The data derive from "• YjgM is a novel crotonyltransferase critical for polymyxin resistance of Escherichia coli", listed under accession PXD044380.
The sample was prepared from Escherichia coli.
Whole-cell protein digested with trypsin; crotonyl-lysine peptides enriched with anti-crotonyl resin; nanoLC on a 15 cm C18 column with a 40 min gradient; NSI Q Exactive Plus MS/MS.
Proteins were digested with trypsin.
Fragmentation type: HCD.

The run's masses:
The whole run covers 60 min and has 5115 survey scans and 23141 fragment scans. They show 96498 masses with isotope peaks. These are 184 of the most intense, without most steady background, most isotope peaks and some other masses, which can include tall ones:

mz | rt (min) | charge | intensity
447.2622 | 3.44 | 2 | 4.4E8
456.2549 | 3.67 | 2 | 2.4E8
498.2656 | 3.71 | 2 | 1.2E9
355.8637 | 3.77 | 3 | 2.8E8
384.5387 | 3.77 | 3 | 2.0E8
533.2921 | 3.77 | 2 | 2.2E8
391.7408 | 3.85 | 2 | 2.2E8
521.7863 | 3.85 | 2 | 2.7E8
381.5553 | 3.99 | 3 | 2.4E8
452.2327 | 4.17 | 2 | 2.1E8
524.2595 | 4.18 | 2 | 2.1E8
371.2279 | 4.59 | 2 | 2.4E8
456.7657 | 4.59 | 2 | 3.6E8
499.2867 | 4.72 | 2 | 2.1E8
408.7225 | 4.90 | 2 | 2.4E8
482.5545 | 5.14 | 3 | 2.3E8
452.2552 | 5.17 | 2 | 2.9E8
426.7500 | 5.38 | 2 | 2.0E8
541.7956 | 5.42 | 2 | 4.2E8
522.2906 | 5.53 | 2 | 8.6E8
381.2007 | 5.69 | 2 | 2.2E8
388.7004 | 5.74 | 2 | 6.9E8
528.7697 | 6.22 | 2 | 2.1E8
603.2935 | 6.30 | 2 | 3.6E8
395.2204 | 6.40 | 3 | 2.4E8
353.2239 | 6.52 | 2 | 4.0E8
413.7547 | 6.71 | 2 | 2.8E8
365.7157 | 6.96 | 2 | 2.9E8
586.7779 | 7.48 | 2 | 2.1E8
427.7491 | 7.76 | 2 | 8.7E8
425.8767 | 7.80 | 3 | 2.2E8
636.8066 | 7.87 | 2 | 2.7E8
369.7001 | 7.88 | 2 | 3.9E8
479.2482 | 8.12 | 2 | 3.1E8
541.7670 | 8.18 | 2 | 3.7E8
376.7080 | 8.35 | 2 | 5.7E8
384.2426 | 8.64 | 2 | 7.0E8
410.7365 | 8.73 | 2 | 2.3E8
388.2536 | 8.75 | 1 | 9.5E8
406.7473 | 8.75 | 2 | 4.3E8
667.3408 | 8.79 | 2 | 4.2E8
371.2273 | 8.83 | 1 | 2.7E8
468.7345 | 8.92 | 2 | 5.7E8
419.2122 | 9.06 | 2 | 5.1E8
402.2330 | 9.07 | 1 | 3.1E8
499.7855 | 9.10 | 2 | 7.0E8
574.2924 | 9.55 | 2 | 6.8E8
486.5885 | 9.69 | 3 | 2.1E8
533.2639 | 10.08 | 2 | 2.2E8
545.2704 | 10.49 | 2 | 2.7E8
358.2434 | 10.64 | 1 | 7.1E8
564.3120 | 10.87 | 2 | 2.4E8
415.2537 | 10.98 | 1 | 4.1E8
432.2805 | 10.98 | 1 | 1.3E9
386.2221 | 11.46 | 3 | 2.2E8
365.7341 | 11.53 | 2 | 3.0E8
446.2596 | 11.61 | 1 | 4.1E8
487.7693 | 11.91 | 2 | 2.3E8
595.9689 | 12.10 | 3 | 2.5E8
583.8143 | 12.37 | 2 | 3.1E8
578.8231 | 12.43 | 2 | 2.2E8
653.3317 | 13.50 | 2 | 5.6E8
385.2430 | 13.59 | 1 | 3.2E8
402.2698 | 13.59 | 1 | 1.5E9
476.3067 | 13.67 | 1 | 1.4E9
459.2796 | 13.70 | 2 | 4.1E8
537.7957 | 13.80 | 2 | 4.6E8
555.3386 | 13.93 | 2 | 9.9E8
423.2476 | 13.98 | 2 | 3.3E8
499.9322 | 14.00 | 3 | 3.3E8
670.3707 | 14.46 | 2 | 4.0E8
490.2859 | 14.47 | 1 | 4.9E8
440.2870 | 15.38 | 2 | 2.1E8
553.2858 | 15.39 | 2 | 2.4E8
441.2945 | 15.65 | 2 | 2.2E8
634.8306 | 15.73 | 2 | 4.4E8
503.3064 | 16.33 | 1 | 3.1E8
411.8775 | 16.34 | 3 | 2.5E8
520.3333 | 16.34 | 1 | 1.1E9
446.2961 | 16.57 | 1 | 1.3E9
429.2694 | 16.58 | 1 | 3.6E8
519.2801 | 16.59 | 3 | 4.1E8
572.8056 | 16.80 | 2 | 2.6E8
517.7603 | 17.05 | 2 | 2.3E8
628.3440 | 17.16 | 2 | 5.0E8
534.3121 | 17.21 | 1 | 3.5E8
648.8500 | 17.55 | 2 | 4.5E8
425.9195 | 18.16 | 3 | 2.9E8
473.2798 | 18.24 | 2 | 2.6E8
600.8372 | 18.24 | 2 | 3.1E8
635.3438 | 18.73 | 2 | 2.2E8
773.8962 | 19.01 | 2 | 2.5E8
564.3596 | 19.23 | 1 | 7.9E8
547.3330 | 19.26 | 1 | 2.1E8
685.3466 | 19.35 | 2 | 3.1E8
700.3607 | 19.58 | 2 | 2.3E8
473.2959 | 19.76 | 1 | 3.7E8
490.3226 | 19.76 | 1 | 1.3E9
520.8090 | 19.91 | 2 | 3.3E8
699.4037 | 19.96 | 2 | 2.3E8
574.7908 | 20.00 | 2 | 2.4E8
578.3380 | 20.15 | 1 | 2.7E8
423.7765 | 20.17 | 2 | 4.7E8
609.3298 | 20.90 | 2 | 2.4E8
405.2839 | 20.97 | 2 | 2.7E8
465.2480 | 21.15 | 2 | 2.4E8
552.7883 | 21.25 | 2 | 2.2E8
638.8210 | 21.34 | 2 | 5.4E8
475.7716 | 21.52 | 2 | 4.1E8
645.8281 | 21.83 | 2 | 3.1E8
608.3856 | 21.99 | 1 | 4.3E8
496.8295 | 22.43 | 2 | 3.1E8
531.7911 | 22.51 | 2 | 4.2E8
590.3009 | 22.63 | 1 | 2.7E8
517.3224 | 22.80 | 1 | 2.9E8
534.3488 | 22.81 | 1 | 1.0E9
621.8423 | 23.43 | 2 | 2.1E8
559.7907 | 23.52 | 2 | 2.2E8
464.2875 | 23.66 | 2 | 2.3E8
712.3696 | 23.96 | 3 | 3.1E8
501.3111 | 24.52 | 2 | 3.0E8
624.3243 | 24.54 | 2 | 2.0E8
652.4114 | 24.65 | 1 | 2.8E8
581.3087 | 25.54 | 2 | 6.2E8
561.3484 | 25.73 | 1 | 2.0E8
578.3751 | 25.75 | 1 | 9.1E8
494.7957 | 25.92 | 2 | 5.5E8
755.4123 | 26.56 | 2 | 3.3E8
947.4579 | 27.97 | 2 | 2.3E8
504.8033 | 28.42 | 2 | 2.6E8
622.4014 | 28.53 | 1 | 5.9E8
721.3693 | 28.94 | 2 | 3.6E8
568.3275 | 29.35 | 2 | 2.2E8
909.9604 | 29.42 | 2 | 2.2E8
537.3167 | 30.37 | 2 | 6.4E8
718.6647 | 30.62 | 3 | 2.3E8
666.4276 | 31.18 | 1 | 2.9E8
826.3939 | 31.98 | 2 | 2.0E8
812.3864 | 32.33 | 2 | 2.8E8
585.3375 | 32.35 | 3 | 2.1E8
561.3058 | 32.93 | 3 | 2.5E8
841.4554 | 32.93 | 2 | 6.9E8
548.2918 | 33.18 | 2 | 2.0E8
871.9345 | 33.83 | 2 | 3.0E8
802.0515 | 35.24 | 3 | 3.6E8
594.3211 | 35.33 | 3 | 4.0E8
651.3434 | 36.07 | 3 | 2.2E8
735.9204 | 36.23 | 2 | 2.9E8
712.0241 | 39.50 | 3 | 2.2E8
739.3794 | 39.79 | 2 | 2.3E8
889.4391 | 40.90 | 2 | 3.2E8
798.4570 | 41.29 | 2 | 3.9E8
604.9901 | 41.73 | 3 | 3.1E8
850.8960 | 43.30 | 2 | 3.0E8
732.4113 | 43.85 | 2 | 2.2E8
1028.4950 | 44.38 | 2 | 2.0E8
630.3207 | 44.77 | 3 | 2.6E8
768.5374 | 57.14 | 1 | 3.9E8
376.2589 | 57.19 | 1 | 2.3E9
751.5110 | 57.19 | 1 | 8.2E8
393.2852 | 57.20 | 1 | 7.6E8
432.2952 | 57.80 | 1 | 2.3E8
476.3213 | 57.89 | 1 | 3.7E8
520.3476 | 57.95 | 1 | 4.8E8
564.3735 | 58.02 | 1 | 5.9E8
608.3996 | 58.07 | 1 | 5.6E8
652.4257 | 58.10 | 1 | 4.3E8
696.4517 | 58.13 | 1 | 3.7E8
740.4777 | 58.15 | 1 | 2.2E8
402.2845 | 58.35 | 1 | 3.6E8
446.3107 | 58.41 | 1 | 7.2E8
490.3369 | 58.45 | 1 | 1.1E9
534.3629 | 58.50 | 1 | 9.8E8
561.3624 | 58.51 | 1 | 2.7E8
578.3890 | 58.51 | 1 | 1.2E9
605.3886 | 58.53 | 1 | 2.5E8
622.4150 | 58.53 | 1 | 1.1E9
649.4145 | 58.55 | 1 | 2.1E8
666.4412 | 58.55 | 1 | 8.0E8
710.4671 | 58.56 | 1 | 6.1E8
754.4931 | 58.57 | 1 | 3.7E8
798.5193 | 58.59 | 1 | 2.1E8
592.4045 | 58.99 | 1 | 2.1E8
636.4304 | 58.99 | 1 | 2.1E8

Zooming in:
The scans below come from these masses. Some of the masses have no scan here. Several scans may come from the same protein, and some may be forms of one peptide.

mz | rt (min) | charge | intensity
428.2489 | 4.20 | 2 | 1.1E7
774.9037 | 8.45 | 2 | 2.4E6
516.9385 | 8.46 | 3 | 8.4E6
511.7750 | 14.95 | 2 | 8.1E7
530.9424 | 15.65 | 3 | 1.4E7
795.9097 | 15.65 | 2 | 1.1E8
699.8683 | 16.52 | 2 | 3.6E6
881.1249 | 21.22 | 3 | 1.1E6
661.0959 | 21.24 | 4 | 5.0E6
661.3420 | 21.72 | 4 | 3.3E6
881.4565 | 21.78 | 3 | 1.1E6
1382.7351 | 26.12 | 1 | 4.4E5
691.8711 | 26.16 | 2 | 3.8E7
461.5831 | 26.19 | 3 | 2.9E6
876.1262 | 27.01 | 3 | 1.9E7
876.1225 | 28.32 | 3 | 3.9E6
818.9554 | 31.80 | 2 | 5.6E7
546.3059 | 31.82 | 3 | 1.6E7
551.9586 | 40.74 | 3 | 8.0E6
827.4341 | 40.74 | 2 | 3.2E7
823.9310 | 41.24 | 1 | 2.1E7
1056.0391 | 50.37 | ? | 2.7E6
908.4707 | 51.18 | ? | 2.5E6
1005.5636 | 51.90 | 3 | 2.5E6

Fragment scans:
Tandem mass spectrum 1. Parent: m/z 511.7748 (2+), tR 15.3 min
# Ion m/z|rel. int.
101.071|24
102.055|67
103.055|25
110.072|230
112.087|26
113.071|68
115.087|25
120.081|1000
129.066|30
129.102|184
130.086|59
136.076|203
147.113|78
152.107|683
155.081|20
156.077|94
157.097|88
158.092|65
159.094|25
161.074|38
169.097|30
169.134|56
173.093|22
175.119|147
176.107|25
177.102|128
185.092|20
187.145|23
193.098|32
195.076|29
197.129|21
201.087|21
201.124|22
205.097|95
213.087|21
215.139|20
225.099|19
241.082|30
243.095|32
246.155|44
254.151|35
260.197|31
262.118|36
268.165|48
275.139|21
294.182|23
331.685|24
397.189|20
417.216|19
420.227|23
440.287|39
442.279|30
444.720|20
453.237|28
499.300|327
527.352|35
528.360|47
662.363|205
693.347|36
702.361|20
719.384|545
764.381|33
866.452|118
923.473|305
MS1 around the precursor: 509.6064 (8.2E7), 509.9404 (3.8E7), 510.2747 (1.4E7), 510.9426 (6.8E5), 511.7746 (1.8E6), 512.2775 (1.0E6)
Proposed sequence: VGFGYGK[Crotonyl]AR
Match confidence: confident
Protein: Small ribosomal subunit protein uS5 (rpsE, P0A7W3)
Interpreted peaks: y1 (175.119), y2 (246.155), y3 (442.279), y4 (499.300), y5 (662.363), y5(2+) (331.685), y6 (719.384), y7 (866.452), y8 (923.473), b2 (157.097), y1-NH3 (158.092), y6-NH3 (702.361), a2 (129.102), int(GF-CO) (177.102), int(GF) (205.097), int(GK[Crotonyl]) (254.151), int(GFG) (262.118), int(K[Crotonyl]A) (268.165), int(YGK[Crotonyl]) (417.216), R-NH3 immonium (112.087), F immonium (120.081), Y immonium (136.076)

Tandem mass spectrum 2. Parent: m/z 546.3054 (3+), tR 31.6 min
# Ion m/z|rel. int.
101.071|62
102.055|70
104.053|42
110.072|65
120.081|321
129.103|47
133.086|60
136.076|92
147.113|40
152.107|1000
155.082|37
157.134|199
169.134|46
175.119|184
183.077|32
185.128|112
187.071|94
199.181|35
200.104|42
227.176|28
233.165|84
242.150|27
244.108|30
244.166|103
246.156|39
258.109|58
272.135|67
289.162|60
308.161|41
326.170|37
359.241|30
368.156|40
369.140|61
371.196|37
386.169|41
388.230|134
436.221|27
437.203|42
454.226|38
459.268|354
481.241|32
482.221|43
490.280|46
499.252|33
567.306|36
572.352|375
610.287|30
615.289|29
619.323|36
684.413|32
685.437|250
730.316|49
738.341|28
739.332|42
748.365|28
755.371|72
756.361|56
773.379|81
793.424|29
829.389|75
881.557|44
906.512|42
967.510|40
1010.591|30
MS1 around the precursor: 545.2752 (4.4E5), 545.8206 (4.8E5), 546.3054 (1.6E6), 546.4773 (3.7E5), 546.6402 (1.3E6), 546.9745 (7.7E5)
Proposed sequence: QAGELQEK[Crotonyl]LIAVNR
Match confidence: confident
Protein: Small ribosomal subunit protein uS5 (rpsE, P0A7W3)
Interpreted peaks: y1 (175.119), y2 (289.162), y3 (388.230), y4 (459.268), y5 (572.352), y6 (685.437), y7 (881.557), y8 (1010.591), b2 (200.104), b4 (386.169), b5 (499.252), y2-NH3 (272.135), b2-NH3 (183.077), b4-H2O (368.156), b4-NH3 (369.140), b5-H2O (481.241), b5-NH3 (482.221), b6-NH3 (610.287), b7-H2O (738.341), b7-NH3 (739.332), a1 (101.071), int(AGE) (258.109), int(ELQ) (371.196), E immonium (102.055)

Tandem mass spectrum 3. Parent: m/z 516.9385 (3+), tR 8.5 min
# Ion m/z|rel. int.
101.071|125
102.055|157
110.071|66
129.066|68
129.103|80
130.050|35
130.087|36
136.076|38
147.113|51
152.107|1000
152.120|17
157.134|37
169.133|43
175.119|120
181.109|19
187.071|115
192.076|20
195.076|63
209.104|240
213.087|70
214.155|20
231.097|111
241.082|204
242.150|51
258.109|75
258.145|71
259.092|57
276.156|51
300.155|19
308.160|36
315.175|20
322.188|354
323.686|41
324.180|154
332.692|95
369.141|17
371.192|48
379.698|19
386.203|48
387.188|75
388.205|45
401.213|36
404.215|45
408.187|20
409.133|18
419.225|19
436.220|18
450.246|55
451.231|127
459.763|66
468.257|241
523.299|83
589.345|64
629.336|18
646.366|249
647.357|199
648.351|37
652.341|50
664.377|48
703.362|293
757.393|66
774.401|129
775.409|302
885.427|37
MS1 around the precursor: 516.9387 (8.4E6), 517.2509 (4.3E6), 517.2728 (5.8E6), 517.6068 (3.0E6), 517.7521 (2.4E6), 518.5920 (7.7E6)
Proposed sequence: AHIEK[Crotonyl]QAGELQEK
Match confidence: confident
Protein: Small ribosomal subunit protein uS5 (rpsE, P0A7W3)
Interpreted peaks: y1 (147.113), y2 (276.156), y3 (404.215), y6 (703.362), y7 (774.401), b2 (209.104), b3 (322.188), b4 (451.231), b5 (647.357), b5(2+) (324.180), b6 (775.409), b6(2+) (388.205), y1-H2O (129.103), y1-NH3 (130.087), y2-H2O (258.145), y3-H2O (386.203), y3-NH3 (387.188), y8-NH3 (885.427), b5-H2O (629.336), b5-H2O(2+) (315.175), b6-H2O (757.393), b6-NH3(2+) (379.698), a2 (181.109), int(AGE) (258.109), int(GEL) (300.155), int(ELQ) (371.192), Q immonium (101.071), E immonium (102.055), H immonium (110.071)

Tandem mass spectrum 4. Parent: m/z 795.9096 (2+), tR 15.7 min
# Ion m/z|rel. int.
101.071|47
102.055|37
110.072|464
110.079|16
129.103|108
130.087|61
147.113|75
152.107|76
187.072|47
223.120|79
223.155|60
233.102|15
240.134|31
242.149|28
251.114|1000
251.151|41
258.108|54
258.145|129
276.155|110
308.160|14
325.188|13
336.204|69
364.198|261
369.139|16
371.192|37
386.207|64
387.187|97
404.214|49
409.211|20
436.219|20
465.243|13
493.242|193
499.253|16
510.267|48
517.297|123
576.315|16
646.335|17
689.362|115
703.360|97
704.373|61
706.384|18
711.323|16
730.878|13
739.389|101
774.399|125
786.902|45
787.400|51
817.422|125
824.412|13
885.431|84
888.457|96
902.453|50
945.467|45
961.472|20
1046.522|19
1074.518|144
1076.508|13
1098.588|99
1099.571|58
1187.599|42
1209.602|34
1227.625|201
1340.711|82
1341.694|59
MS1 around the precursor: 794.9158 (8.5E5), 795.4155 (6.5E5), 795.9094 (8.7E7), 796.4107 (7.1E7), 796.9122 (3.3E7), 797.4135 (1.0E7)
Against scan 3, this peptide measures about 42.01 Da heavier. The peaks in common include that scan's y1, y2, y3, y6 and y7. Shifted by that mass: scan 3's b2 to 251.114, b3 to 364.198, b4 to 493.242, b5 to 689.362, b6 to 817.422.
Proposed sequence: [Acetyl]-AHIEK[Crotonyl]QAGELQEK
Match confidence: confident
Protein: Small ribosomal subunit protein uS5 (rpsE, P0A7W3)
Interpreted peaks: y1 (147.113), y2 (276.155), y3 (404.214), y4 (517.297), y5 (646.335), y6 (703.360), y7 (774.399), y8 (902.453), y9 (1098.588), y10 (1227.625), y11 (1340.711), y12(2+) (739.389), b2 (251.114), b3 (364.198), b4 (493.242), b5 (689.362), b6 (817.422), b6(2+) (409.211), b7 (888.457), b8 (945.467), b9 (1074.518), b10 (1187.599), y1-H2O (129.103), y1-NH3 (130.087), y2-H2O (258.145), y3-H2O (386.207), y3-NH3 (387.187), y8-NH3 (885.431), y10-H2O (1209.602), y12-NH3(2+) (730.878), b2-H2O (233.102), b7-NH3(2+) (436.219), a2 (223.120), a3 (336.204), a4 (465.243), a9 (1046.522), precursor-H2O(2+) (786.902), precursor-NH3(2+) (787.400), int(GE) (187.072), int(HI-CO) (223.155), int(LQ) (242.149), int(HI) (251.151), int(QE) (258.108), int(K[Crotonyl]Q) (325.188), int(ELQ) (371.192), int(HIEK[Crotonyl]) (576.315), Q immonium (101.071), E immonium (102.055), H immonium (110.072)

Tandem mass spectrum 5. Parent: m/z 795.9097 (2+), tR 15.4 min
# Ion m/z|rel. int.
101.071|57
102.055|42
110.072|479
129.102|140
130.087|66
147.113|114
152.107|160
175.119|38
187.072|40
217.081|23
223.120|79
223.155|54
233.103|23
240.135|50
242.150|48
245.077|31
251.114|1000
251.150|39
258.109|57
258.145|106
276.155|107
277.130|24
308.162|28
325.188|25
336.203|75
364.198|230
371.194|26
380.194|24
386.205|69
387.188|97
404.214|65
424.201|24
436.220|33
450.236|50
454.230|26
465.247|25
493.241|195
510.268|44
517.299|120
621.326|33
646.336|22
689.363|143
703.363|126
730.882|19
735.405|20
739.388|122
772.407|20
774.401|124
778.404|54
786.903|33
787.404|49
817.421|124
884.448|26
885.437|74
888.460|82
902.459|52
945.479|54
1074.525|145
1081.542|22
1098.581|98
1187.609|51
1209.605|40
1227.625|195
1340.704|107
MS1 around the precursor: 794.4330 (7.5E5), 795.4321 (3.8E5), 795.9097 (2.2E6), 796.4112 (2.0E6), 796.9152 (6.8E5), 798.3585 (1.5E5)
The same precursor as scan 4 and at about the same time. Shared peaks include scan 4's y5, y6, y7, y8, y9, y10, y11 and y12(2+).
Proposed sequence: [Acetyl]-AHIEK[Crotonyl]QAGELQEK
Match confidence: confident
Protein: Small ribosomal subunit protein uS5 (rpsE, P0A7W3)
Interpreted peaks: y1 (147.113), y2 (276.155), y3 (404.214), y4 (517.299), y5 (646.336), y6 (703.363), y7 (774.401), y8 (902.459), y9 (1098.581), y10 (1227.625), y11 (1340.704), y12(2+) (739.388), b2 (251.114), b3 (364.198), b4 (493.241), b5 (689.363), b6 (817.421), b7 (888.460), b8 (945.479), b9 (1074.525), b10 (1187.609), y1-H2O (129.102), y1-NH3 (130.087), y2-H2O (258.145), y3-H2O (386.205), y3-NH3 (387.188), y8-H2O (884.448), y8-NH3 (885.437), y10-H2O (1209.605), b2-H2O (233.103), b7-NH3(2+) (436.220), a2 (223.120), a3 (336.203), a4 (465.247), precursor-H2O(2+) (786.903), precursor-NH3(2+) (787.404), int(GE) (187.072), int(HI-CO) (223.155), int(LQ) (242.150), int(HI) (251.150), int(QE) (258.109), int(K[Crotonyl]Q) (325.188), int(ELQ) (371.194), int(HIE) (380.194), int(EK[Crotonyl]Q) (454.230), Q immonium (101.071), E immonium (102.055), H immonium (110.072)

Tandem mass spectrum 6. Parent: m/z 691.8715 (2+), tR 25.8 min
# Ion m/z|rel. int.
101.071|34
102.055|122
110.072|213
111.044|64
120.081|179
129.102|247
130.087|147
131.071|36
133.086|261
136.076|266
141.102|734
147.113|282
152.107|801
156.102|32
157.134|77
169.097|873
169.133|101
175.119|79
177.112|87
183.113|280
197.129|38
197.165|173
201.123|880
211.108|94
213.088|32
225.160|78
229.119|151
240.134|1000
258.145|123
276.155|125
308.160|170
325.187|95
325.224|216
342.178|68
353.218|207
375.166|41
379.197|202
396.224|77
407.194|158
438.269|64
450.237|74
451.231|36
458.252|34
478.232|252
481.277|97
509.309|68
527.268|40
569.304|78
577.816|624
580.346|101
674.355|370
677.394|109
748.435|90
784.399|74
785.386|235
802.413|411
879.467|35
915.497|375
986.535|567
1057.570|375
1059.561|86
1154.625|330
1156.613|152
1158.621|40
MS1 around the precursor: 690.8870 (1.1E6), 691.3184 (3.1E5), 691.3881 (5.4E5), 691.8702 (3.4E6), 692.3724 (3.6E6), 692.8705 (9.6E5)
Proposed sequence: EVPAAIQK[Crotonyl]AMEK
Match confidence: confident
Protein: Small ribosomal subunit protein uS5 (rpsE, P0A7W3)
Interpreted peaks: y1 (147.113), y2 (276.155), y3 (407.194), y4 (478.232), y5 (674.355), y6 (802.413), y7 (915.497), y7(2+) (458.252), y8 (986.535), y9 (1057.570), y10 (1154.625), y10(2+) (577.816), b2 (229.119), y1-H2O (129.102), y1-NH3 (130.087), y2-H2O (258.145), y6-H2O (784.399), y6-NH3 (785.386), y10-NH3(2+) (569.304), b2-H2O (211.108), b3-H2O (308.160), b4-H2O (379.197), b5-H2O (450.237), a1 (102.055), a2 (201.123), int(PA-CO) (141.102), int(PA) (169.097), int(VP-CO) (169.133), int(VP) (197.129), int(PAA) (240.134), int(QK[Crotonyl]) (325.187), int(PAAI) (353.218), int(QK[Crotonyl]A) (396.224), int(IQK[Crotonyl]) (438.269), int(PAAIQ) (481.277), int(AIQK[Crotonyl]) (509.309), int(QK[Crotonyl]AM) (527.268), int(PAAIQK[Crotonyl]) (677.394), Q immonium (101.071)

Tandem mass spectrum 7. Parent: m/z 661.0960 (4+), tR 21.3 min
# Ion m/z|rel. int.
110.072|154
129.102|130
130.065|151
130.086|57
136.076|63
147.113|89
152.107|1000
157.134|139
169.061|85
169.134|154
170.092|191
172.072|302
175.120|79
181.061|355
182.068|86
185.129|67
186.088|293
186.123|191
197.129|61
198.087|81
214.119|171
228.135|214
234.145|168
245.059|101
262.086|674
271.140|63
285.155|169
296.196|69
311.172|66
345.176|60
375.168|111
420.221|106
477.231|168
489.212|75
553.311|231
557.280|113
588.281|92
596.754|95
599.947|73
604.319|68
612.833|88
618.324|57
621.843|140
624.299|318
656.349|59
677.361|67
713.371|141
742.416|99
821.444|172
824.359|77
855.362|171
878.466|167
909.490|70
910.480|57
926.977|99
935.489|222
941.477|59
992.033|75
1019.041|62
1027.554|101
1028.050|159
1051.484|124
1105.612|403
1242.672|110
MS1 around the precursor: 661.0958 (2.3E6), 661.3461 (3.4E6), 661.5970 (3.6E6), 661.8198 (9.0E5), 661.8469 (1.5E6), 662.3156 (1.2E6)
Proposed sequence: NM[Oxidation]INVALNNGTLQHPVK[Crotonyl]GVHTGSR
Match confidence: confident
Protein: Small ribosomal subunit protein uS5 (rpsE, P0A7W3)
Interpreted peaks: y1 (175.120), y4 (420.221), y5 (557.280), y6 (656.349), y7 (713.371), y8 (909.490), y10 (1105.612), y10(2+) (553.311), y11 (1242.672), y11(2+) (621.843), y13(2+) (742.416), y15(2+) (821.444), y16(2+) (878.466), y17(2+) (935.489), y18(2+) (992.033), y19(2+) (1027.554), b2 (262.086), b3 (375.168), b4 (489.212), b5 (588.281), y11-H2O(2+) (612.833), y12-NH3(2+) (677.361), y17-NH3(2+) (926.977), y19-NH3(2+) (1019.041), b2-CH4SO (198.087), b2-NH3 (245.059), b3-CH4SO (311.172), int(NVA) (285.155), H immonium (110.072), y19(2+) M+1 (1028.050)

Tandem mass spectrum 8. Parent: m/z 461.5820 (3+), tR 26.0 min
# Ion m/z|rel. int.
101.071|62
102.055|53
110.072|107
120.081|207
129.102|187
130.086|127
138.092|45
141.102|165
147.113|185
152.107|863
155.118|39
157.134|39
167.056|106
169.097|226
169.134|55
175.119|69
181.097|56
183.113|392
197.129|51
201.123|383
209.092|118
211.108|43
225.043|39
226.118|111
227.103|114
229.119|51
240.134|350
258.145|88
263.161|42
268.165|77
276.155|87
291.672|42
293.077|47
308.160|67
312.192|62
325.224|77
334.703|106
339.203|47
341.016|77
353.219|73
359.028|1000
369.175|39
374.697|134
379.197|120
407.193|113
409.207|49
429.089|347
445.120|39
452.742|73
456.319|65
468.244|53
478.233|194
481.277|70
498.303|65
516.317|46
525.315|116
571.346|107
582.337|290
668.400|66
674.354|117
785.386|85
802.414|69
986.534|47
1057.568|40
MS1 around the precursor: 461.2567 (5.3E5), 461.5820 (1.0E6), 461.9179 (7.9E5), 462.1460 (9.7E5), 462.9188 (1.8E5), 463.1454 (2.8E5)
Same neutral mass as scan 6, at another charge and at about the same time. Recurring here: that scan's y1, y2, y3, y4, y5, y6, y8 and y9.
Proposed sequence: EVPAAIQK[Crotonyl]AMEK
Match confidence: confident
Protein: Small ribosomal subunit protein uS5 (rpsE, P0A7W3)
Interpreted peaks: y1 (147.113), y2 (276.155), y3 (407.193), y4 (478.233), y5 (674.354), y6 (802.414), y8 (986.534), y9 (1057.568), b2 (229.119), b5 (468.244), y1-H2O (129.102), y1-NH3 (130.086), y2-H2O (258.145), y6-NH3 (785.386), b2-H2O (211.108), b3-H2O (308.160), b4-H2O (379.197), a1 (102.055), a2 (201.123), int(PAA) (240.134), int(VPA) (268.165), int(VPAA) (339.203), int(PAAI) (353.219), int(PAAIQ) (481.277), Q immonium (101.071)

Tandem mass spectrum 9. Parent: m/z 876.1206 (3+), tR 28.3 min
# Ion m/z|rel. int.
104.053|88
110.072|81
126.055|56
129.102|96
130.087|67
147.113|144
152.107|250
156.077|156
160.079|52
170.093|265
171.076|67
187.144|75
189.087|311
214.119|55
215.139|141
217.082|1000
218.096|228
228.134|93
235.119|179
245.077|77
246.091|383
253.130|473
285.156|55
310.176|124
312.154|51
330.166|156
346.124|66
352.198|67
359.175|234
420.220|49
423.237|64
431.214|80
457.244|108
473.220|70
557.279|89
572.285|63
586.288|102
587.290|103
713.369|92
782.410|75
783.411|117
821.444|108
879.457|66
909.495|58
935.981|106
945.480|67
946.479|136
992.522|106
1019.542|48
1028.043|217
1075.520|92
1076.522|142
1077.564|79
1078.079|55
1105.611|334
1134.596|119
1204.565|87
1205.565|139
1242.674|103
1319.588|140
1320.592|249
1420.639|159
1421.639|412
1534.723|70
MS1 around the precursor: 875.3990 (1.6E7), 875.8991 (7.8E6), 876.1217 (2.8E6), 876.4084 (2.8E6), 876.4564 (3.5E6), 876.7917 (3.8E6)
Proposed sequence: NMINVALNN[Deamidated]GTLQHPVK[Crotonyl]GVHTGSR
Match confidence: doubtful
Protein: Small ribosomal subunit protein uS5 (rpsE, P0A7W3), if the peptide is right
Interpreted peaks: y4 (420.220), y5 (557.279), y7 (713.369), y8 (909.495), y10 (1105.611), y11 (1242.674), y15(2+) (821.444), y17(2+) (935.981), y18(2+) (992.522), y19(2+) (1028.043), y21(2+) (1134.596), b2 (246.091), b3 (359.175), b4 (473.220), b5 (572.285), a2 (218.096), int(NVA) (285.156), M immonium (104.053), H immonium (110.072)

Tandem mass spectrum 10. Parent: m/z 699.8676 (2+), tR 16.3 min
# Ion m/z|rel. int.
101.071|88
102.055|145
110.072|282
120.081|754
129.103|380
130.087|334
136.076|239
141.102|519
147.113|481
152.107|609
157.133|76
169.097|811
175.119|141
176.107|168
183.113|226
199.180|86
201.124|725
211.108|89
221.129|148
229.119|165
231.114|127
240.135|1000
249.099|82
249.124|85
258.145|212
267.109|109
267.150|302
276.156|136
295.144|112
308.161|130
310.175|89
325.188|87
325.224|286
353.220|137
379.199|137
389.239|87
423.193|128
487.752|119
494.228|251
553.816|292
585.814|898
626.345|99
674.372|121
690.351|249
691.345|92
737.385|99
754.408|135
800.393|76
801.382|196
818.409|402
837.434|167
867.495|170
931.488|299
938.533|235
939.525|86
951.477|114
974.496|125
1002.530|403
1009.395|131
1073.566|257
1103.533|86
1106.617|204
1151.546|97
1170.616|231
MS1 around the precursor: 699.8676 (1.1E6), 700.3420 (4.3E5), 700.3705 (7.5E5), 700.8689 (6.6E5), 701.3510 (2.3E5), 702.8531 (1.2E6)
Compared with scan 6, the neutral mass is about 15.99 Da heavier. Recurring here: scan 6's b2, y1 and y2. Shifted by that mass: that scan's y3 to 423.193, y4 to 494.228, y5 to 690.351, y6 to 818.409, y7 to 931.488.
Proposed sequence: EVPAAIQK[Crotonyl]AM[Oxidation]EK
Match confidence: confident
Protein: Small ribosomal subunit protein uS5 (rpsE, P0A7W3)
Interpreted peaks: y1 (147.113), y2 (276.156), y3 (423.193), y4 (494.228), y5 (690.351), y6 (818.409), y7 (931.488), y8 (1002.530), y9 (1073.566), y10 (1170.616), y10(2+) (585.814), b2 (229.119), y1-H2O (129.103), y1-NH3 (130.087), y2-H2O (258.145), y6-CH4SO (754.408), y6-H2O (800.393), y6-NH3 (801.382), y7-CH4SO (867.495), y8-CH4SO (938.533), y10-CH4SO (1106.617), y10-CH4SO(2+) (553.816), y11-H2O(2+) (626.345), b2-H2O (211.108), b3-H2O (308.161), b4-H2O (379.199), a1 (102.055), a2 (201.124), int(PAA) (240.135), int(PAAI) (353.220), Q immonium (101.071)

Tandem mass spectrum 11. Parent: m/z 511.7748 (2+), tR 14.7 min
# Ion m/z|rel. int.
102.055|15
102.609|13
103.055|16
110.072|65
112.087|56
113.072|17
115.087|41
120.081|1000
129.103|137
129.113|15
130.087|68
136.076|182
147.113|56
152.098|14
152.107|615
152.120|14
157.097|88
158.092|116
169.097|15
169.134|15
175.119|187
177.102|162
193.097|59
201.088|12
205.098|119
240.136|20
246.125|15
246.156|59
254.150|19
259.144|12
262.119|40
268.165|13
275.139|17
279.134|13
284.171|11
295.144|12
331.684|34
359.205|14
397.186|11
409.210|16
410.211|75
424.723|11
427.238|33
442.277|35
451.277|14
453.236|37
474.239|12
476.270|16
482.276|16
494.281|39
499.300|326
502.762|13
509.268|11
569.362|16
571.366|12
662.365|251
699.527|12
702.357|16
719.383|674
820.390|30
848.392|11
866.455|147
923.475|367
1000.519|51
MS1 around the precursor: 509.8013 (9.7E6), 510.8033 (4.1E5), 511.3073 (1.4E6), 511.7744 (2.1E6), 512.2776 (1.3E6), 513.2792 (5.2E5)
Same precursor as scan 1. Shared peaks include that scan's y2, y3, y4, y5, y5(2+), y6, y7 and y8.
Proposed sequence: VGFGYGK[Crotonyl]AR
Match confidence: confident
Protein: Small ribosomal subunit protein uS5 (rpsE, P0A7W3)
Interpreted peaks: y1 (175.119), y2 (246.156), y3 (442.277), y4 (499.300), y5 (662.365), y5(2+) (331.684), y6 (719.383), y7 (866.455), y8 (923.475), b2 (157.097), b8(2+) (424.723), y1-NH3 (158.092), y4-NH3 (482.276), y6-NH3 (702.357), a2 (129.103), int(GF-CO) (177.102), int(GF) (205.098), int(GK[Crotonyl]) (254.150), int(GFG) (262.119), int(K[Crotonyl]A) (268.165), int(GYGK[Crotonyl]) (474.239), R-NH3 immonium (112.087), F immonium (120.081), R immonium (129.113), Y immonium (136.076)

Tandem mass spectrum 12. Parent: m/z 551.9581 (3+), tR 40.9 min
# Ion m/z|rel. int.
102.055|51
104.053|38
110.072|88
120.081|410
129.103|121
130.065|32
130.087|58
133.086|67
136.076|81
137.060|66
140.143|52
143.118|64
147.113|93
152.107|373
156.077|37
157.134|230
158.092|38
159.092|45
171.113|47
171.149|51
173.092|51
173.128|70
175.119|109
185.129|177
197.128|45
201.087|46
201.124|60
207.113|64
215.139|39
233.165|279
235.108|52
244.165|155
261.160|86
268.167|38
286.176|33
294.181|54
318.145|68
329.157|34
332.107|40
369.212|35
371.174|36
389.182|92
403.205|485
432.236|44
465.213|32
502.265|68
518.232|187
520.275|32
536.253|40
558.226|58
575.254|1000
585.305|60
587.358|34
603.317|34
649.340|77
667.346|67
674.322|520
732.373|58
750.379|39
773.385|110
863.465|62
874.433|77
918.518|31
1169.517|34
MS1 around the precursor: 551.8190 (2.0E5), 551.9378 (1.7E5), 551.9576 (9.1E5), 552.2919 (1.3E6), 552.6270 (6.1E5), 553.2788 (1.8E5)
Proposed sequence: IFSFTALTVVGDGNGR
Match confidence: confident
Protein: Small ribosomal subunit protein uS5 (rpsE, P0A7W3)
Interpreted peaks: y1 (175.119), y4 (403.205), y5 (518.232), y6 (575.254), y7 (674.322), y8 (773.385), y9 (874.433), b2 (261.160), b6 (667.346), y1-NH3 (158.092), y3-NH3 (329.157), y6-NH3 (558.226), b6-H2O (649.340), b8-H2O (863.465), a2 (233.165), int(AL-CO) (157.134), int(TA) (173.092), int(TV-CO) (173.128), int(AL) (185.129), int(LT-H2O) (197.128), int(TV) (201.124), int(FS-CO) (207.113), int(LT) (215.139), int(FS) (235.108), int(TAL-H2O) (268.167), int(TAL) (286.176), F immonium (120.081)

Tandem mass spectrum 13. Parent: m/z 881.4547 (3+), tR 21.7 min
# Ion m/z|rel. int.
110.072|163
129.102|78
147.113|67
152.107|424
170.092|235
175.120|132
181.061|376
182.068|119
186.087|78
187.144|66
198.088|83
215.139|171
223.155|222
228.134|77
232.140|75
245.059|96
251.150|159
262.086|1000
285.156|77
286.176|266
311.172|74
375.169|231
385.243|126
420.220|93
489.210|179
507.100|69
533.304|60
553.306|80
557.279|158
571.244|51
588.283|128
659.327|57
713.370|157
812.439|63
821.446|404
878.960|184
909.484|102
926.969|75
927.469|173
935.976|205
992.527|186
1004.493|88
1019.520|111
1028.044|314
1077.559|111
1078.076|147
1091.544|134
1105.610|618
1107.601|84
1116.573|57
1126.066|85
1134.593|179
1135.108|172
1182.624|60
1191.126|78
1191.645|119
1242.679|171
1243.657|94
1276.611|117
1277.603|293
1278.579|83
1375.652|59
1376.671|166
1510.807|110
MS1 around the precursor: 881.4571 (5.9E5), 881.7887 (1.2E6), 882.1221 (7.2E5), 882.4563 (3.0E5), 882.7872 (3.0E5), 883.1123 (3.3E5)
Against scan 7, the neutral mass is about 0.99 Da heavier. Shared peaks include that scan's y4, y5, y7, y8, y10, y10(2+), y11 and y15(2+). Moved by the same mass, divided by the ion's charge: that scan's y16(2+) to 878.960, y17(2+) to 935.976, y18(2+) to 992.527, y19(2+) to 1028.044.
Proposed sequence: NM[Oxidation]INVALNN[Deamidated]GTLQHPVK[Crotonyl]GVHTGSR
Match confidence: fairly confident
Protein: Small ribosomal subunit protein uS5 (rpsE, P0A7W3)
Interpreted peaks: y1 (175.120), y4 (420.220), y5 (557.279), y7 (713.370), y8 (909.484), y10 (1105.610), y10(2+) (553.306), y11 (1242.679), y15(2+) (821.446), y16(2+) (878.960), y17(2+) (935.976), y18(2+) (992.527), y19(2+) (1028.044), y20(2+) (1077.559), y21(2+) (1134.593), b2 (262.086), b3 (375.169), b4 (489.210), b5 (588.283), b6 (659.327), b22(2+) (1191.126), y15-H2O(2+) (812.439), y17-H2O(2+) (926.969), y17-NH3(2+) (927.469), y19-NH3(2+) (1019.520), y21-NH3(2+) (1126.066), y22-NH3(2+) (1182.624), b2-CH4SO (198.088), b2-NH3 (245.059), b3-CH4SO (311.172), b5-NH3 (571.244), int(TL-CO) (187.144), int(TL) (215.139), int(IN) (228.134), int(NVA) (285.156), H immonium (110.072)

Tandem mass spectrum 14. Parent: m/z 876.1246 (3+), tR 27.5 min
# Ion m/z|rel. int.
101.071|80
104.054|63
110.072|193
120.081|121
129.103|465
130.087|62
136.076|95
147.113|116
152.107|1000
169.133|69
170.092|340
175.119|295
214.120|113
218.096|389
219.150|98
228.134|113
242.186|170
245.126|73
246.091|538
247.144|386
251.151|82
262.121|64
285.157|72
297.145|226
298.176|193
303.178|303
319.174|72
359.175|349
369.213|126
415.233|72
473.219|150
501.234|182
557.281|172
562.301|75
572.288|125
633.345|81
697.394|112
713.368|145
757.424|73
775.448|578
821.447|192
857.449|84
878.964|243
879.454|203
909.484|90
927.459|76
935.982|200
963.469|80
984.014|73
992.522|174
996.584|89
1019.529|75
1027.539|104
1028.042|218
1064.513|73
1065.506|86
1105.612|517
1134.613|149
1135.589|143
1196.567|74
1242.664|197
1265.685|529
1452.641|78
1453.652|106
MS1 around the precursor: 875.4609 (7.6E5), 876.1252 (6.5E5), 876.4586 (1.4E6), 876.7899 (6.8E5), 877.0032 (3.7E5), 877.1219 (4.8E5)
Relative to scan 13, this peptide measures about 15.99 Da lighter. Shared peaks include that scan's y8, y10, y11, y15(2+), y16(2+), y17(2+), y18(2+) and y19(2+). Shifted by that mass: scan 13's b2 to 246.091, b3 to 359.175, b4 to 473.219, b5 to 572.288.
Proposed sequence: NMINVALNN[Deamidated]GTLQHPVK[Crotonyl]GVHTGSR
Match confidence: fairly confident
Protein: Small ribosomal subunit protein uS5 (rpsE, P0A7W3)
Interpreted peaks: y1 (175.119), y3 (319.174), y5 (557.281), y7 (713.368), y8 (909.484), y10 (1105.612), y11 (1242.664), y15(2+) (821.447), y16(2+) (878.964), y17(2+) (935.982), y18(2+) (992.522), y19(2+) (1028.042), b2 (246.091), b3 (359.175), b4 (473.219), b5 (572.288), y2-NH3 (245.126), y17-NH3(2+) (927.459), y18-NH3(2+) (984.014), y19-NH3(2+) (1019.529), a2 (218.096), int(NV) (214.120), int(IN) (228.134), int(NVA) (285.157), Q immonium (101.071), M immonium (104.054), H immonium (110.072)

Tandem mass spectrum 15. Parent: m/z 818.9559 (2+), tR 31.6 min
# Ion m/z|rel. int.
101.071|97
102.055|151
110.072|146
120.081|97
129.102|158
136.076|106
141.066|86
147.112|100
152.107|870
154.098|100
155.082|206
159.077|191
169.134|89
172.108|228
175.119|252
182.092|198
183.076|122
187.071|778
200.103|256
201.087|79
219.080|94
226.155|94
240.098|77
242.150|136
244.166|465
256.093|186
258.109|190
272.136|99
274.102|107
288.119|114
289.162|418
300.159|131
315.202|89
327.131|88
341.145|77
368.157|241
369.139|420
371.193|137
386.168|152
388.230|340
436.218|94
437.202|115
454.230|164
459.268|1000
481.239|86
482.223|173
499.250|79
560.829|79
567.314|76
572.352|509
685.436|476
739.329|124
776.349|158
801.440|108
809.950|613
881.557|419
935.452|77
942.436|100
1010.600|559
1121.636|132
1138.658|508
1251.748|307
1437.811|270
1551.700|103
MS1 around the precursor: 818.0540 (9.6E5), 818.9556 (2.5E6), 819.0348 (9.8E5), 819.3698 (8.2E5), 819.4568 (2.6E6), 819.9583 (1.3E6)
The same neutral mass as scan 2, at another charge and at about the same time. The peaks in common include that scan's y1, y2, y3, y4, y5, y6, y7 and y8.
Proposed sequence: QAGELQEK[Crotonyl]LIAVNR
Match confidence: confident
Protein: Small ribosomal subunit protein uS5 (rpsE, P0A7W3)
Interpreted peaks: y1 (175.119), y2 (289.162), y3 (388.230), y4 (459.268), y5 (572.352), y6 (685.436), y7 (881.557), y8 (1010.600), y9 (1138.658), y10 (1251.748), y12 (1437.811), b2 (200.103), b4 (386.168), b5 (499.250), y2-NH3 (272.136), y9-NH3 (1121.636), y9-H2O(2+) (560.829), b2-H2O (182.092), b2-NH3 (183.076), b3-NH3 (240.098), b4-H2O (368.157), b4-NH3 (369.139), b5-H2O (481.239), b5-NH3 (482.223), b7-NH3 (739.329), b8-NH3 (935.452), a1 (101.071), a2 (172.108), precursor-H2O(2+) (809.950), int(GE-CO) (159.077), int(GE) (187.071), int(LQ) (242.150), int(QE) (258.109), int(ELQ) (371.193), int(QEK[Crotonyl]-H2O) (436.218), int(QEK[Crotonyl]) (454.230), int(LQEK[Crotonyl]) (567.314), E immonium (102.055)

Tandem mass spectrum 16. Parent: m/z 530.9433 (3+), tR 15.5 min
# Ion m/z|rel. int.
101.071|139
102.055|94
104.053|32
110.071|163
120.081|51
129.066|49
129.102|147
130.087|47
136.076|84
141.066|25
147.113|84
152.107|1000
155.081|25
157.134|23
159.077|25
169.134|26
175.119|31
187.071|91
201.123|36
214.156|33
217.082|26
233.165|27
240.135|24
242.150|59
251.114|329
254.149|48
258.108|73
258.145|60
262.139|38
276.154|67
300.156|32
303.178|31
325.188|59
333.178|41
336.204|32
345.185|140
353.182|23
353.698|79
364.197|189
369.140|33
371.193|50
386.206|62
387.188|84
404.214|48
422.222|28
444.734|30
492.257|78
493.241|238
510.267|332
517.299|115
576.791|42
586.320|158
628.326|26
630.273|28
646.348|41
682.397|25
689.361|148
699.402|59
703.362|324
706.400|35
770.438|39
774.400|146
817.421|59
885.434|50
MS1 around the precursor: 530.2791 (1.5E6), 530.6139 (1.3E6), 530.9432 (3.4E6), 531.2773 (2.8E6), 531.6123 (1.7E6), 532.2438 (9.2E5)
Same neutral mass as scan 5, in a different charge state and at about the same time. Shared peaks include scan 5's b5, b6, y1, y2, y3, y4, y6 and y7.
Proposed sequence: [Acetyl]-AHIEK[Crotonyl]QAGELQEK
Match confidence: confident
Protein: Small ribosomal subunit protein uS5 (rpsE, P0A7W3)
Interpreted peaks: y1 (147.113), y2 (276.154), y3 (404.214), y4 (517.299), y6 (703.362), y7 (774.400), b2 (251.114), b3 (364.197), b4 (493.241), b5 (689.361), b5(2+) (345.185), b6 (817.421), b7(2+) (444.734), y1-H2O (129.102), y1-NH3 (130.087), y2-H2O (258.145), y3-H2O (386.206), y3-NH3 (387.188), y5-H2O (628.326), y8-NH3 (885.434), a3 (336.204), int(AG) (129.066), int(GE-CO) (159.077), int(GE) (187.071), int(LQ-CO) (214.156), int(LQ) (242.150), int(QE) (258.108), int(GEL) (300.156), int(K[Crotonyl]Q) (325.188), int(ELQ-H2O) (353.182), int(ELQ) (371.193), Q immonium (101.071), E immonium (102.055), H immonium (110.071)

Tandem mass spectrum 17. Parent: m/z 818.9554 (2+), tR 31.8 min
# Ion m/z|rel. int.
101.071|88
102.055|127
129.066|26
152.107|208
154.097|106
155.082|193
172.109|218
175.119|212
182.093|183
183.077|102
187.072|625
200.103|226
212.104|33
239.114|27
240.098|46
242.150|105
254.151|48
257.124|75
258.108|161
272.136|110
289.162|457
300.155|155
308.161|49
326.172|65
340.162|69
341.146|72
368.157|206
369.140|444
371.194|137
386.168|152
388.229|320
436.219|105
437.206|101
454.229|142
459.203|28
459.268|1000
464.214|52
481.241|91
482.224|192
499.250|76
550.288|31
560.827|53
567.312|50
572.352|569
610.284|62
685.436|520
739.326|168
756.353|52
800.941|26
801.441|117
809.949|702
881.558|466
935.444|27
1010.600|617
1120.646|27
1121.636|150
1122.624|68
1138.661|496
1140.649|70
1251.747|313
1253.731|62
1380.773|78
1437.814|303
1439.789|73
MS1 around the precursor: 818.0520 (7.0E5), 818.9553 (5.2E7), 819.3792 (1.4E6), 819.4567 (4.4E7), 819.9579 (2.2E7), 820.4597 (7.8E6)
Same precursor as scan 15 and at about the same time. Shared peaks include that scan's y4, y5, y6, y7, y8, y9, y10 and y12.
Proposed sequence: QAGELQEK[Crotonyl]LIAVNR
Match confidence: confident
Protein: Small ribosomal subunit protein uS5 (rpsE, P0A7W3)
Interpreted peaks: y1 (175.119), y2 (289.162), y3 (388.229), y4 (459.268), y5 (572.352), y6 (685.436), y7 (881.558), y8 (1010.600), y9 (1138.661), y10 (1251.747), y12 (1437.814), b2 (200.103), b3 (257.124), b4 (386.168), b5 (499.250), b7 (756.353), y2-NH3 (272.136), y9-H2O (1120.646), y9-NH3 (1121.636), y9-H2O(2+) (560.827), b2-H2O (182.093), b2-NH3 (183.077), b3-H2O (239.114), b3-NH3 (240.098), b4-H2O (368.157), b4-NH3 (369.140), b5-H2O (481.241), b5-NH3 (482.224), b6-NH3 (610.284), b7-NH3 (739.326), b8-NH3 (935.444), a1 (101.071), a2 (172.109), precursor-H2O(2+) (809.949), int(AG) (129.066), int(GE) (187.072), int(LQ) (242.150), int(QE) (258.108), int(GEL) (300.155), int(EK[Crotonyl]-H2O) (308.161), int(EK[Crotonyl]) (326.172), int(ELQ) (371.194), int(QEK[Crotonyl]-H2O) (436.219), int(QEK[Crotonyl]) (454.229), int(LQEK[Crotonyl]) (567.312), E immonium (102.055)

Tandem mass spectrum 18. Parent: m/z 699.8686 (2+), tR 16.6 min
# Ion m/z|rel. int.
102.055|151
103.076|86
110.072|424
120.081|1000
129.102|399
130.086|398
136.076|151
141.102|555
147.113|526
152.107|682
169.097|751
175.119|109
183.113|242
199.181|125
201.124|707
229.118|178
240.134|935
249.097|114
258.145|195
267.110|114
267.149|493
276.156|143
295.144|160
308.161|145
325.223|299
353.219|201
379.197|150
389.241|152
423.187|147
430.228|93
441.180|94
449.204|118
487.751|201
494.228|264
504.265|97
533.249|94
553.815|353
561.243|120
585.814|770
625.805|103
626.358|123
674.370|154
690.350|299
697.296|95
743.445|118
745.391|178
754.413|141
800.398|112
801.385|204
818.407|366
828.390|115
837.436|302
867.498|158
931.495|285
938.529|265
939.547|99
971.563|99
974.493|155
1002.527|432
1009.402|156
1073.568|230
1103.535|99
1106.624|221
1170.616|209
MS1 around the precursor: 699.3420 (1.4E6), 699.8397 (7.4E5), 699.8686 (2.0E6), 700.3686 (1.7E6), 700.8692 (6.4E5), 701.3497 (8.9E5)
The same precursor as scan 10 and at about the same time. Shared peaks include scan 10's y4, y5, y6, y7, y8, y9, y10 and y10(2+).
Proposed sequence: EVPAAIQK[Crotonyl]AM[Oxidation]EK
Match confidence: confident
Protein: Small ribosomal subunit protein uS5 (rpsE, P0A7W3)
Interpreted peaks: y1 (147.113), y2 (276.156), y3 (423.187), y4 (494.228), y5 (690.350), y6 (818.407), y7 (931.495), y8 (1002.527), y9 (1073.568), y10 (1170.616), y10(2+) (585.814), b2 (229.118), y1-H2O (129.102), y1-NH3 (130.086), y2-H2O (258.145), y4-CH4SO (430.228), y6-CH4SO (754.413), y6-H2O (800.398), y6-NH3 (801.385), y7-CH4SO (867.498), y8-CH4SO (938.529), y10-CH4SO (1106.624), y10-CH4SO(2+) (553.815), b3-H2O (308.161), b4-H2O (379.197), a1 (102.055), a2 (201.124), int(PAA) (240.134), int(PAAI) (353.219)

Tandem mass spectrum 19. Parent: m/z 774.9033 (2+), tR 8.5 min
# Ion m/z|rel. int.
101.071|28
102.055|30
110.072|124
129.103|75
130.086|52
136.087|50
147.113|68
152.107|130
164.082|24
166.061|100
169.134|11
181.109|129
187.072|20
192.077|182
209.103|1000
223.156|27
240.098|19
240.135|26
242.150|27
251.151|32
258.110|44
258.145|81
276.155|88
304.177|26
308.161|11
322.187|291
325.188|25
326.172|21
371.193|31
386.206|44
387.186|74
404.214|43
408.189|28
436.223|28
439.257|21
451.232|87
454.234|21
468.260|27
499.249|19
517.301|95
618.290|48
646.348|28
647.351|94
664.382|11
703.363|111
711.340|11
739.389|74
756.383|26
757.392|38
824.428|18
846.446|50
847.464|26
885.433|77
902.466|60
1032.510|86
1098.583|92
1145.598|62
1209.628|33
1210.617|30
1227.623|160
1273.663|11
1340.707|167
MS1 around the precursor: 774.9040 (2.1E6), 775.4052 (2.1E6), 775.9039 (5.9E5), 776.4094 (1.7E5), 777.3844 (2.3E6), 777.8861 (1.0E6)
The same neutral mass as scan 3, at another charge and at about the same time. Recurring here: that scan's b2, b3, b4, b5, y1, y2, y3 and y6.
Proposed sequence: AHIEK[Crotonyl]QAGELQEK
Match confidence: confident
Protein: Small ribosomal subunit protein uS5 (rpsE, P0A7W3)
Interpreted peaks: y1 (147.113), y2 (276.155), y3 (404.214), y4 (517.301), y5 (646.348), y6 (703.363), y8 (902.466), y9 (1098.583), y10 (1227.623), y11 (1340.707), y12(2+) (739.389), b2 (209.103), b3 (322.187), b4 (451.232), b5 (647.351), b7 (846.446), b9 (1032.510), b10 (1145.598), b11 (1273.663), y1-H2O (129.103), y1-NH3 (130.086), y2-H2O (258.145), y3-H2O (386.206), y3-NH3 (387.186), y7-H2O (756.383), y8-NH3 (885.433), b3-H2O (304.177), b6-H2O (757.392), a2 (181.109), int(GE) (187.072), int(HI-CO) (223.156), int(QE-H2O) (240.098), int(LQ) (242.150), int(HI) (251.151), int(QE) (258.110), int(EK[Crotonyl]-H2O) (308.161), int(K[Crotonyl]Q) (325.188), int(EK[Crotonyl]) (326.172), int(ELQ) (371.193), int(EK[Crotonyl]Q-H2O) (436.223), int(IEK[Crotonyl]) (439.257), int(EK[Crotonyl]Q) (454.234), Q immonium (101.071), E immonium (102.055), H immonium (110.072)

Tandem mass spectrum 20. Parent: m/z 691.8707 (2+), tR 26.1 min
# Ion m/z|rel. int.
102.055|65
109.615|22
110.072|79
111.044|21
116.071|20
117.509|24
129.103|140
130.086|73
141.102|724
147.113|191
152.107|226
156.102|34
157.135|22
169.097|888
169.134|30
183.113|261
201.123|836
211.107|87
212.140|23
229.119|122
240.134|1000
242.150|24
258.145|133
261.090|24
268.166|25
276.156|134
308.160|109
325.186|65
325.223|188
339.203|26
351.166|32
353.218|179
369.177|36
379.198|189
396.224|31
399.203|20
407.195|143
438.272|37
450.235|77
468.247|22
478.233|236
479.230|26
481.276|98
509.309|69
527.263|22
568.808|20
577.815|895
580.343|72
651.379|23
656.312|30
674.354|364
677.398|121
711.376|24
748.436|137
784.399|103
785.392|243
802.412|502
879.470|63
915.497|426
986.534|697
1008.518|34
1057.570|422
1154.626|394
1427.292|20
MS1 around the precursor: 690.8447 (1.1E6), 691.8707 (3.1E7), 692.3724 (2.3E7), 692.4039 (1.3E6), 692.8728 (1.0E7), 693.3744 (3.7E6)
Same precursor as scan 6 and at about the same time. Shared peaks include that scan's y4, y5, y6, y7, y8, y9, y10 and y10(2+).
Proposed sequence: EVPAAIQK[Crotonyl]AMEK
Match confidence: confident
Protein: Small ribosomal subunit protein uS5 (rpsE, P0A7W3)
Interpreted peaks: y1 (147.113), y2 (276.156), y3 (407.195), y4 (478.233), y5 (674.354), y6 (802.412), y7 (915.497), y8 (986.534), y9 (1057.570), y10 (1154.626), y10(2+) (577.815), b2 (229.119), b5 (468.247), y1-H2O (129.103), y1-NH3 (130.086), y2-H2O (258.145), y6-H2O (784.399), y6-NH3 (785.392), y10-H2O(2+) (568.808), b2-H2O (211.107), b3-H2O (308.160), b4-H2O (379.198), b5-H2O (450.235), a1 (102.055), a2 (201.123), int(PA-CO) (141.102), int(PA) (169.097), int(PAA) (240.134), int(IQ) (242.150), int(ME) (261.090), int(K[Crotonyl]A) (268.166), int(QK[Crotonyl]) (325.186), int(VPAA) (339.203), int(PAAI) (353.218), int(QK[Crotonyl]A) (396.224), int(K[Crotonyl]AM) (399.203), int(IQK[Crotonyl]) (438.272), int(PAAIQ) (481.276), int(AIQK[Crotonyl]) (509.309), int(QK[Crotonyl]AM) (527.263), int(PAAIQK[Crotonyl]) (677.398)

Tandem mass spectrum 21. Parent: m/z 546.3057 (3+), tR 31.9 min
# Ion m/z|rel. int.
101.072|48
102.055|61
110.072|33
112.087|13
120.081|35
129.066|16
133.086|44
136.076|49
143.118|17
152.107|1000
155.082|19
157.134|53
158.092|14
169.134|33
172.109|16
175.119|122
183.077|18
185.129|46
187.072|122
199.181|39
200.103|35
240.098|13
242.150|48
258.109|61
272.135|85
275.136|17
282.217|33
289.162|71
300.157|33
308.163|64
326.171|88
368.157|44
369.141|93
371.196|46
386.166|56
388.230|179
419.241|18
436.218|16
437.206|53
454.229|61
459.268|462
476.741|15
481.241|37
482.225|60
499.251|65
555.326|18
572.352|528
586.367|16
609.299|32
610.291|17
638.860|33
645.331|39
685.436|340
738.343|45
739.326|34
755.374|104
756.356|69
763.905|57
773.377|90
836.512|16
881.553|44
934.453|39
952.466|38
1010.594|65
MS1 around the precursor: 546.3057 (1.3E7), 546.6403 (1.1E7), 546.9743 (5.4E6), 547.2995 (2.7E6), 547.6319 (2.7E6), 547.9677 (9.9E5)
Same precursor as scan 2 and at about the same time. Recurring here: that scan's y1, y2, y3, y4, y5, y6, y7 and y8.
Proposed sequence: QAGELQEK[Crotonyl]LIAVNR
Match confidence: confident
Protein: Small ribosomal subunit protein uS5 (rpsE, P0A7W3)
Interpreted peaks: y1 (175.119), y2 (289.162), y3 (388.230), y4 (459.268), y5 (572.352), y6 (685.436), y7 (881.553), y8 (1010.594), b2 (200.103), b4 (386.166), b5 (499.251), b7 (756.356), b8 (952.466), b8(2+) (476.741), y1-NH3 (158.092), y2-NH3 (272.135), y5-NH3 (555.326), b2-NH3 (183.077), b3-NH3 (240.098), b4-H2O (368.157), b4-NH3 (369.141), b5-H2O (481.241), b5-NH3 (482.225), b6-H2O (609.299), b7-H2O (738.343), b7-NH3 (739.326), a1 (101.072), a2 (172.109), int(AG) (129.066), int(IA-CO) (157.134), int(IA) (185.129), int(GE) (187.072), int(LQ) (242.150), int(QE) (258.109), int(GEL) (300.157), int(EK[Crotonyl]-H2O) (308.163), int(EK[Crotonyl]) (326.171), int(ELQ) (371.196), int(QEK[Crotonyl]-H2O) (436.218), int(QEK[Crotonyl]) (454.229), E immonium (102.055), R-NH3 immonium (112.087)

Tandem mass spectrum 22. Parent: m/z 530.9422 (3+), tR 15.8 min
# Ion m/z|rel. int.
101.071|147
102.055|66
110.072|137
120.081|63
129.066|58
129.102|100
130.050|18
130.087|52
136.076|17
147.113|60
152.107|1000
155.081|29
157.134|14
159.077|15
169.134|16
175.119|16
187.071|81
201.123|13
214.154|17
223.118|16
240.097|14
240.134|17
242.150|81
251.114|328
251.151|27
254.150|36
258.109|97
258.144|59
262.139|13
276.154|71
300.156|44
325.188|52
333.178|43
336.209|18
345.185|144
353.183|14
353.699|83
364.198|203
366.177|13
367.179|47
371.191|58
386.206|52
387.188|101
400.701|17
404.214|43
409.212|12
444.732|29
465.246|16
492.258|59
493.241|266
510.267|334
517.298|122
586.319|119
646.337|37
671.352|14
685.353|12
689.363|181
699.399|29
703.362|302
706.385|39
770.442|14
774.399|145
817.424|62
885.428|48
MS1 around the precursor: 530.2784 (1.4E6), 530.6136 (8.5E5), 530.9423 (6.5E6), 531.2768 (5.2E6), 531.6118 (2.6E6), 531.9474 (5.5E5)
The same neutral mass as scan 5, at another charge and at about the same time. Shared peaks include that scan's b6, y1, y2, y3, y4, y5, y6 and y7.
Proposed sequence: [Acetyl]-AHIEK[Crotonyl]QAGELQEK
Match confidence: confident
Protein: Small ribosomal subunit protein uS5 (rpsE, P0A7W3)
Interpreted peaks: y1 (147.113), y2 (276.154), y3 (404.214), y4 (517.298), y5 (646.337), y6 (703.362), y7 (774.399), b2 (251.114), b3 (364.198), b4 (493.241), b5 (689.363), b5(2+) (345.185), b6 (817.424), b6(2+) (409.212), b7(2+) (444.732), y1-H2O (129.102), y1-NH3 (130.087), y2-H2O (258.144), y3-H2O (386.206), y3-NH3 (387.188), y6-H2O (685.353), y8-NH3 (885.428), b5-H2O (671.352), b6-NH3(2+) (400.701), a2 (223.118), a4 (465.246), int(AG) (129.066), int(GE-CO) (159.077), int(GE) (187.071), int(LQ-CO) (214.154), int(QE-H2O) (240.097), int(LQ) (242.150), int(HI) (251.151), int(QE) (258.109), int(GEL) (300.156), int(K[Crotonyl]Q) (325.188), int(ELQ-H2O) (353.183), int(ELQ) (371.191), Q immonium (101.071), E immonium (102.055), H immonium (110.072)

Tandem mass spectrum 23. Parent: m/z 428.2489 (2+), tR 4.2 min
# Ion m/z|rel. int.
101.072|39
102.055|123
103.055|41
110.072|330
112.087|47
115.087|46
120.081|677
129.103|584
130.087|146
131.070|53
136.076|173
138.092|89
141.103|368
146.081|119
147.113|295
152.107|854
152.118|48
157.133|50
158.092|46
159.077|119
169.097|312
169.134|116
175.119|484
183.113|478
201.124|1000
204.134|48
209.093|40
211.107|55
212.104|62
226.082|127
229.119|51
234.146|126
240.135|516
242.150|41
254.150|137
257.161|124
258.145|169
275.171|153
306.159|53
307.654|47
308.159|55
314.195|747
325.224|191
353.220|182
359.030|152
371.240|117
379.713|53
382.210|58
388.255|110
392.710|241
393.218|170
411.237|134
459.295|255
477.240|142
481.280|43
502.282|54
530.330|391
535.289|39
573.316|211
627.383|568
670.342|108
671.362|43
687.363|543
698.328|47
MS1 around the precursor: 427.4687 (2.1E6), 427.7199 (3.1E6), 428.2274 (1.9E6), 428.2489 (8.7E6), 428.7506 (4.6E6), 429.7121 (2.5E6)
Relative to scan 8, the neutral mass is about 527.24 Da lighter. The peaks in common include that scan's b2 and y1. Shifted by that mass: scan 8's y6 to 275.171 (y2 here), y8 to 459.295 (y4 here), y9 to 530.330 (y5 here).
Proposed sequence: EVPAAIQK
Match confidence: confident
Protein: Small ribosomal subunit protein uS5 (rpsE, P0A7W3)
Interpreted peaks: y1 (147.113), y2 (275.171), y3 (388.255), y4 (459.295), y5 (530.330), y6 (627.383), y6(2+) (314.195), b2 (229.119), y1-H2O (129.103), y1-NH3 (130.087), y2-H2O (257.161), y2-NH3 (258.145), b2-H2O (211.107), b3-H2O (308.159), a1 (102.055), a2 (201.124), int(PAA) (240.135), int(PAAI) (353.220), int(PAAIQ) (481.280), Q immonium (101.072)

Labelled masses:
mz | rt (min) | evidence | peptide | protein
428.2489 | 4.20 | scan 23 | EVPAAIQK | rpsE
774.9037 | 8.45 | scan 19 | AHIEK[Crotonyl]QAGELQEK | rpsE
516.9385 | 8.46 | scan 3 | AHIEK[Crotonyl]QAGELQEK | rpsE
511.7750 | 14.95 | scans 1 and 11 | VGFGYGK[Crotonyl]AR | rpsE
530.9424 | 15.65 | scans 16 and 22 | [Acetyl]-AHIEK[Crotonyl]QAGELQEK | rpsE
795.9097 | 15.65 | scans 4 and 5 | [Acetyl]-AHIEK[Crotonyl]QAGELQEK | rpsE
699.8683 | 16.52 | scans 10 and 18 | EVPAAIQK[Crotonyl]AM[Oxidation]EK | rpsE
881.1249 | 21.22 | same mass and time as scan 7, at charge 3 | NM[Oxidation]INVALNNGTLQHPVK[Crotonyl]GVHTGSR | rpsE
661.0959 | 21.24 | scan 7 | NM[Oxidation]INVALNNGTLQHPVK[Crotonyl]GVHTGSR | rpsE
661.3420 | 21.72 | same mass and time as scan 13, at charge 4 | NM[Oxidation]INVALNN[Deamidated]GTLQHPVK[Crotonyl]GVHTGSR | rpsE
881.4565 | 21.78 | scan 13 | NM[Oxidation]INVALNN[Deamidated]GTLQHPVK[Crotonyl]GVHTGSR | rpsE
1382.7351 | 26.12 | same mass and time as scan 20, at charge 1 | EVPAAIQK[Crotonyl]AMEK | rpsE
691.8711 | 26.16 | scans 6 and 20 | EVPAAIQK[Crotonyl]AMEK | rpsE
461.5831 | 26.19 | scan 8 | EVPAAIQK[Crotonyl]AMEK | rpsE
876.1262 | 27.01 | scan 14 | NMINVALNN[Deamidated]GTLQHPVK[Crotonyl]GVHTGSR | rpsE
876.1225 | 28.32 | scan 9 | NMINVALNN[Deamidated]GTLQHPVK[Crotonyl]GVHTGSR (only a guess) | rpsE, if the peptide is right
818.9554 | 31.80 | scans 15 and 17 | QAGELQEK[Crotonyl]LIAVNR | rpsE
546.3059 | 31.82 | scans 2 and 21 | QAGELQEK[Crotonyl]LIAVNR | rpsE
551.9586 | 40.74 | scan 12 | IFSFTALTVVGDGNGR | rpsE
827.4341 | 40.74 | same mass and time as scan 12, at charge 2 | IFSFTALTVVGDGNGR | rpsE
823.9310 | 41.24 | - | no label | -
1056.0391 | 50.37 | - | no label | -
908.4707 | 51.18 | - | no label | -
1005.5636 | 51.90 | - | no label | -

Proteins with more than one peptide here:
- Scans 1, 2, 3, 4, 5, 6, 7, 8, 10, 11, 12, 13, 14, 15, 16, 17, 18, 19, 20, 21, 22 and 23: 7 peptides of Small ribosomal subunit protein uS5 (rpsE, P0A7W3). These scans cover residues 2-20, 30-66 and 70-93 of its 167 residues. Scan 9 may belong here too.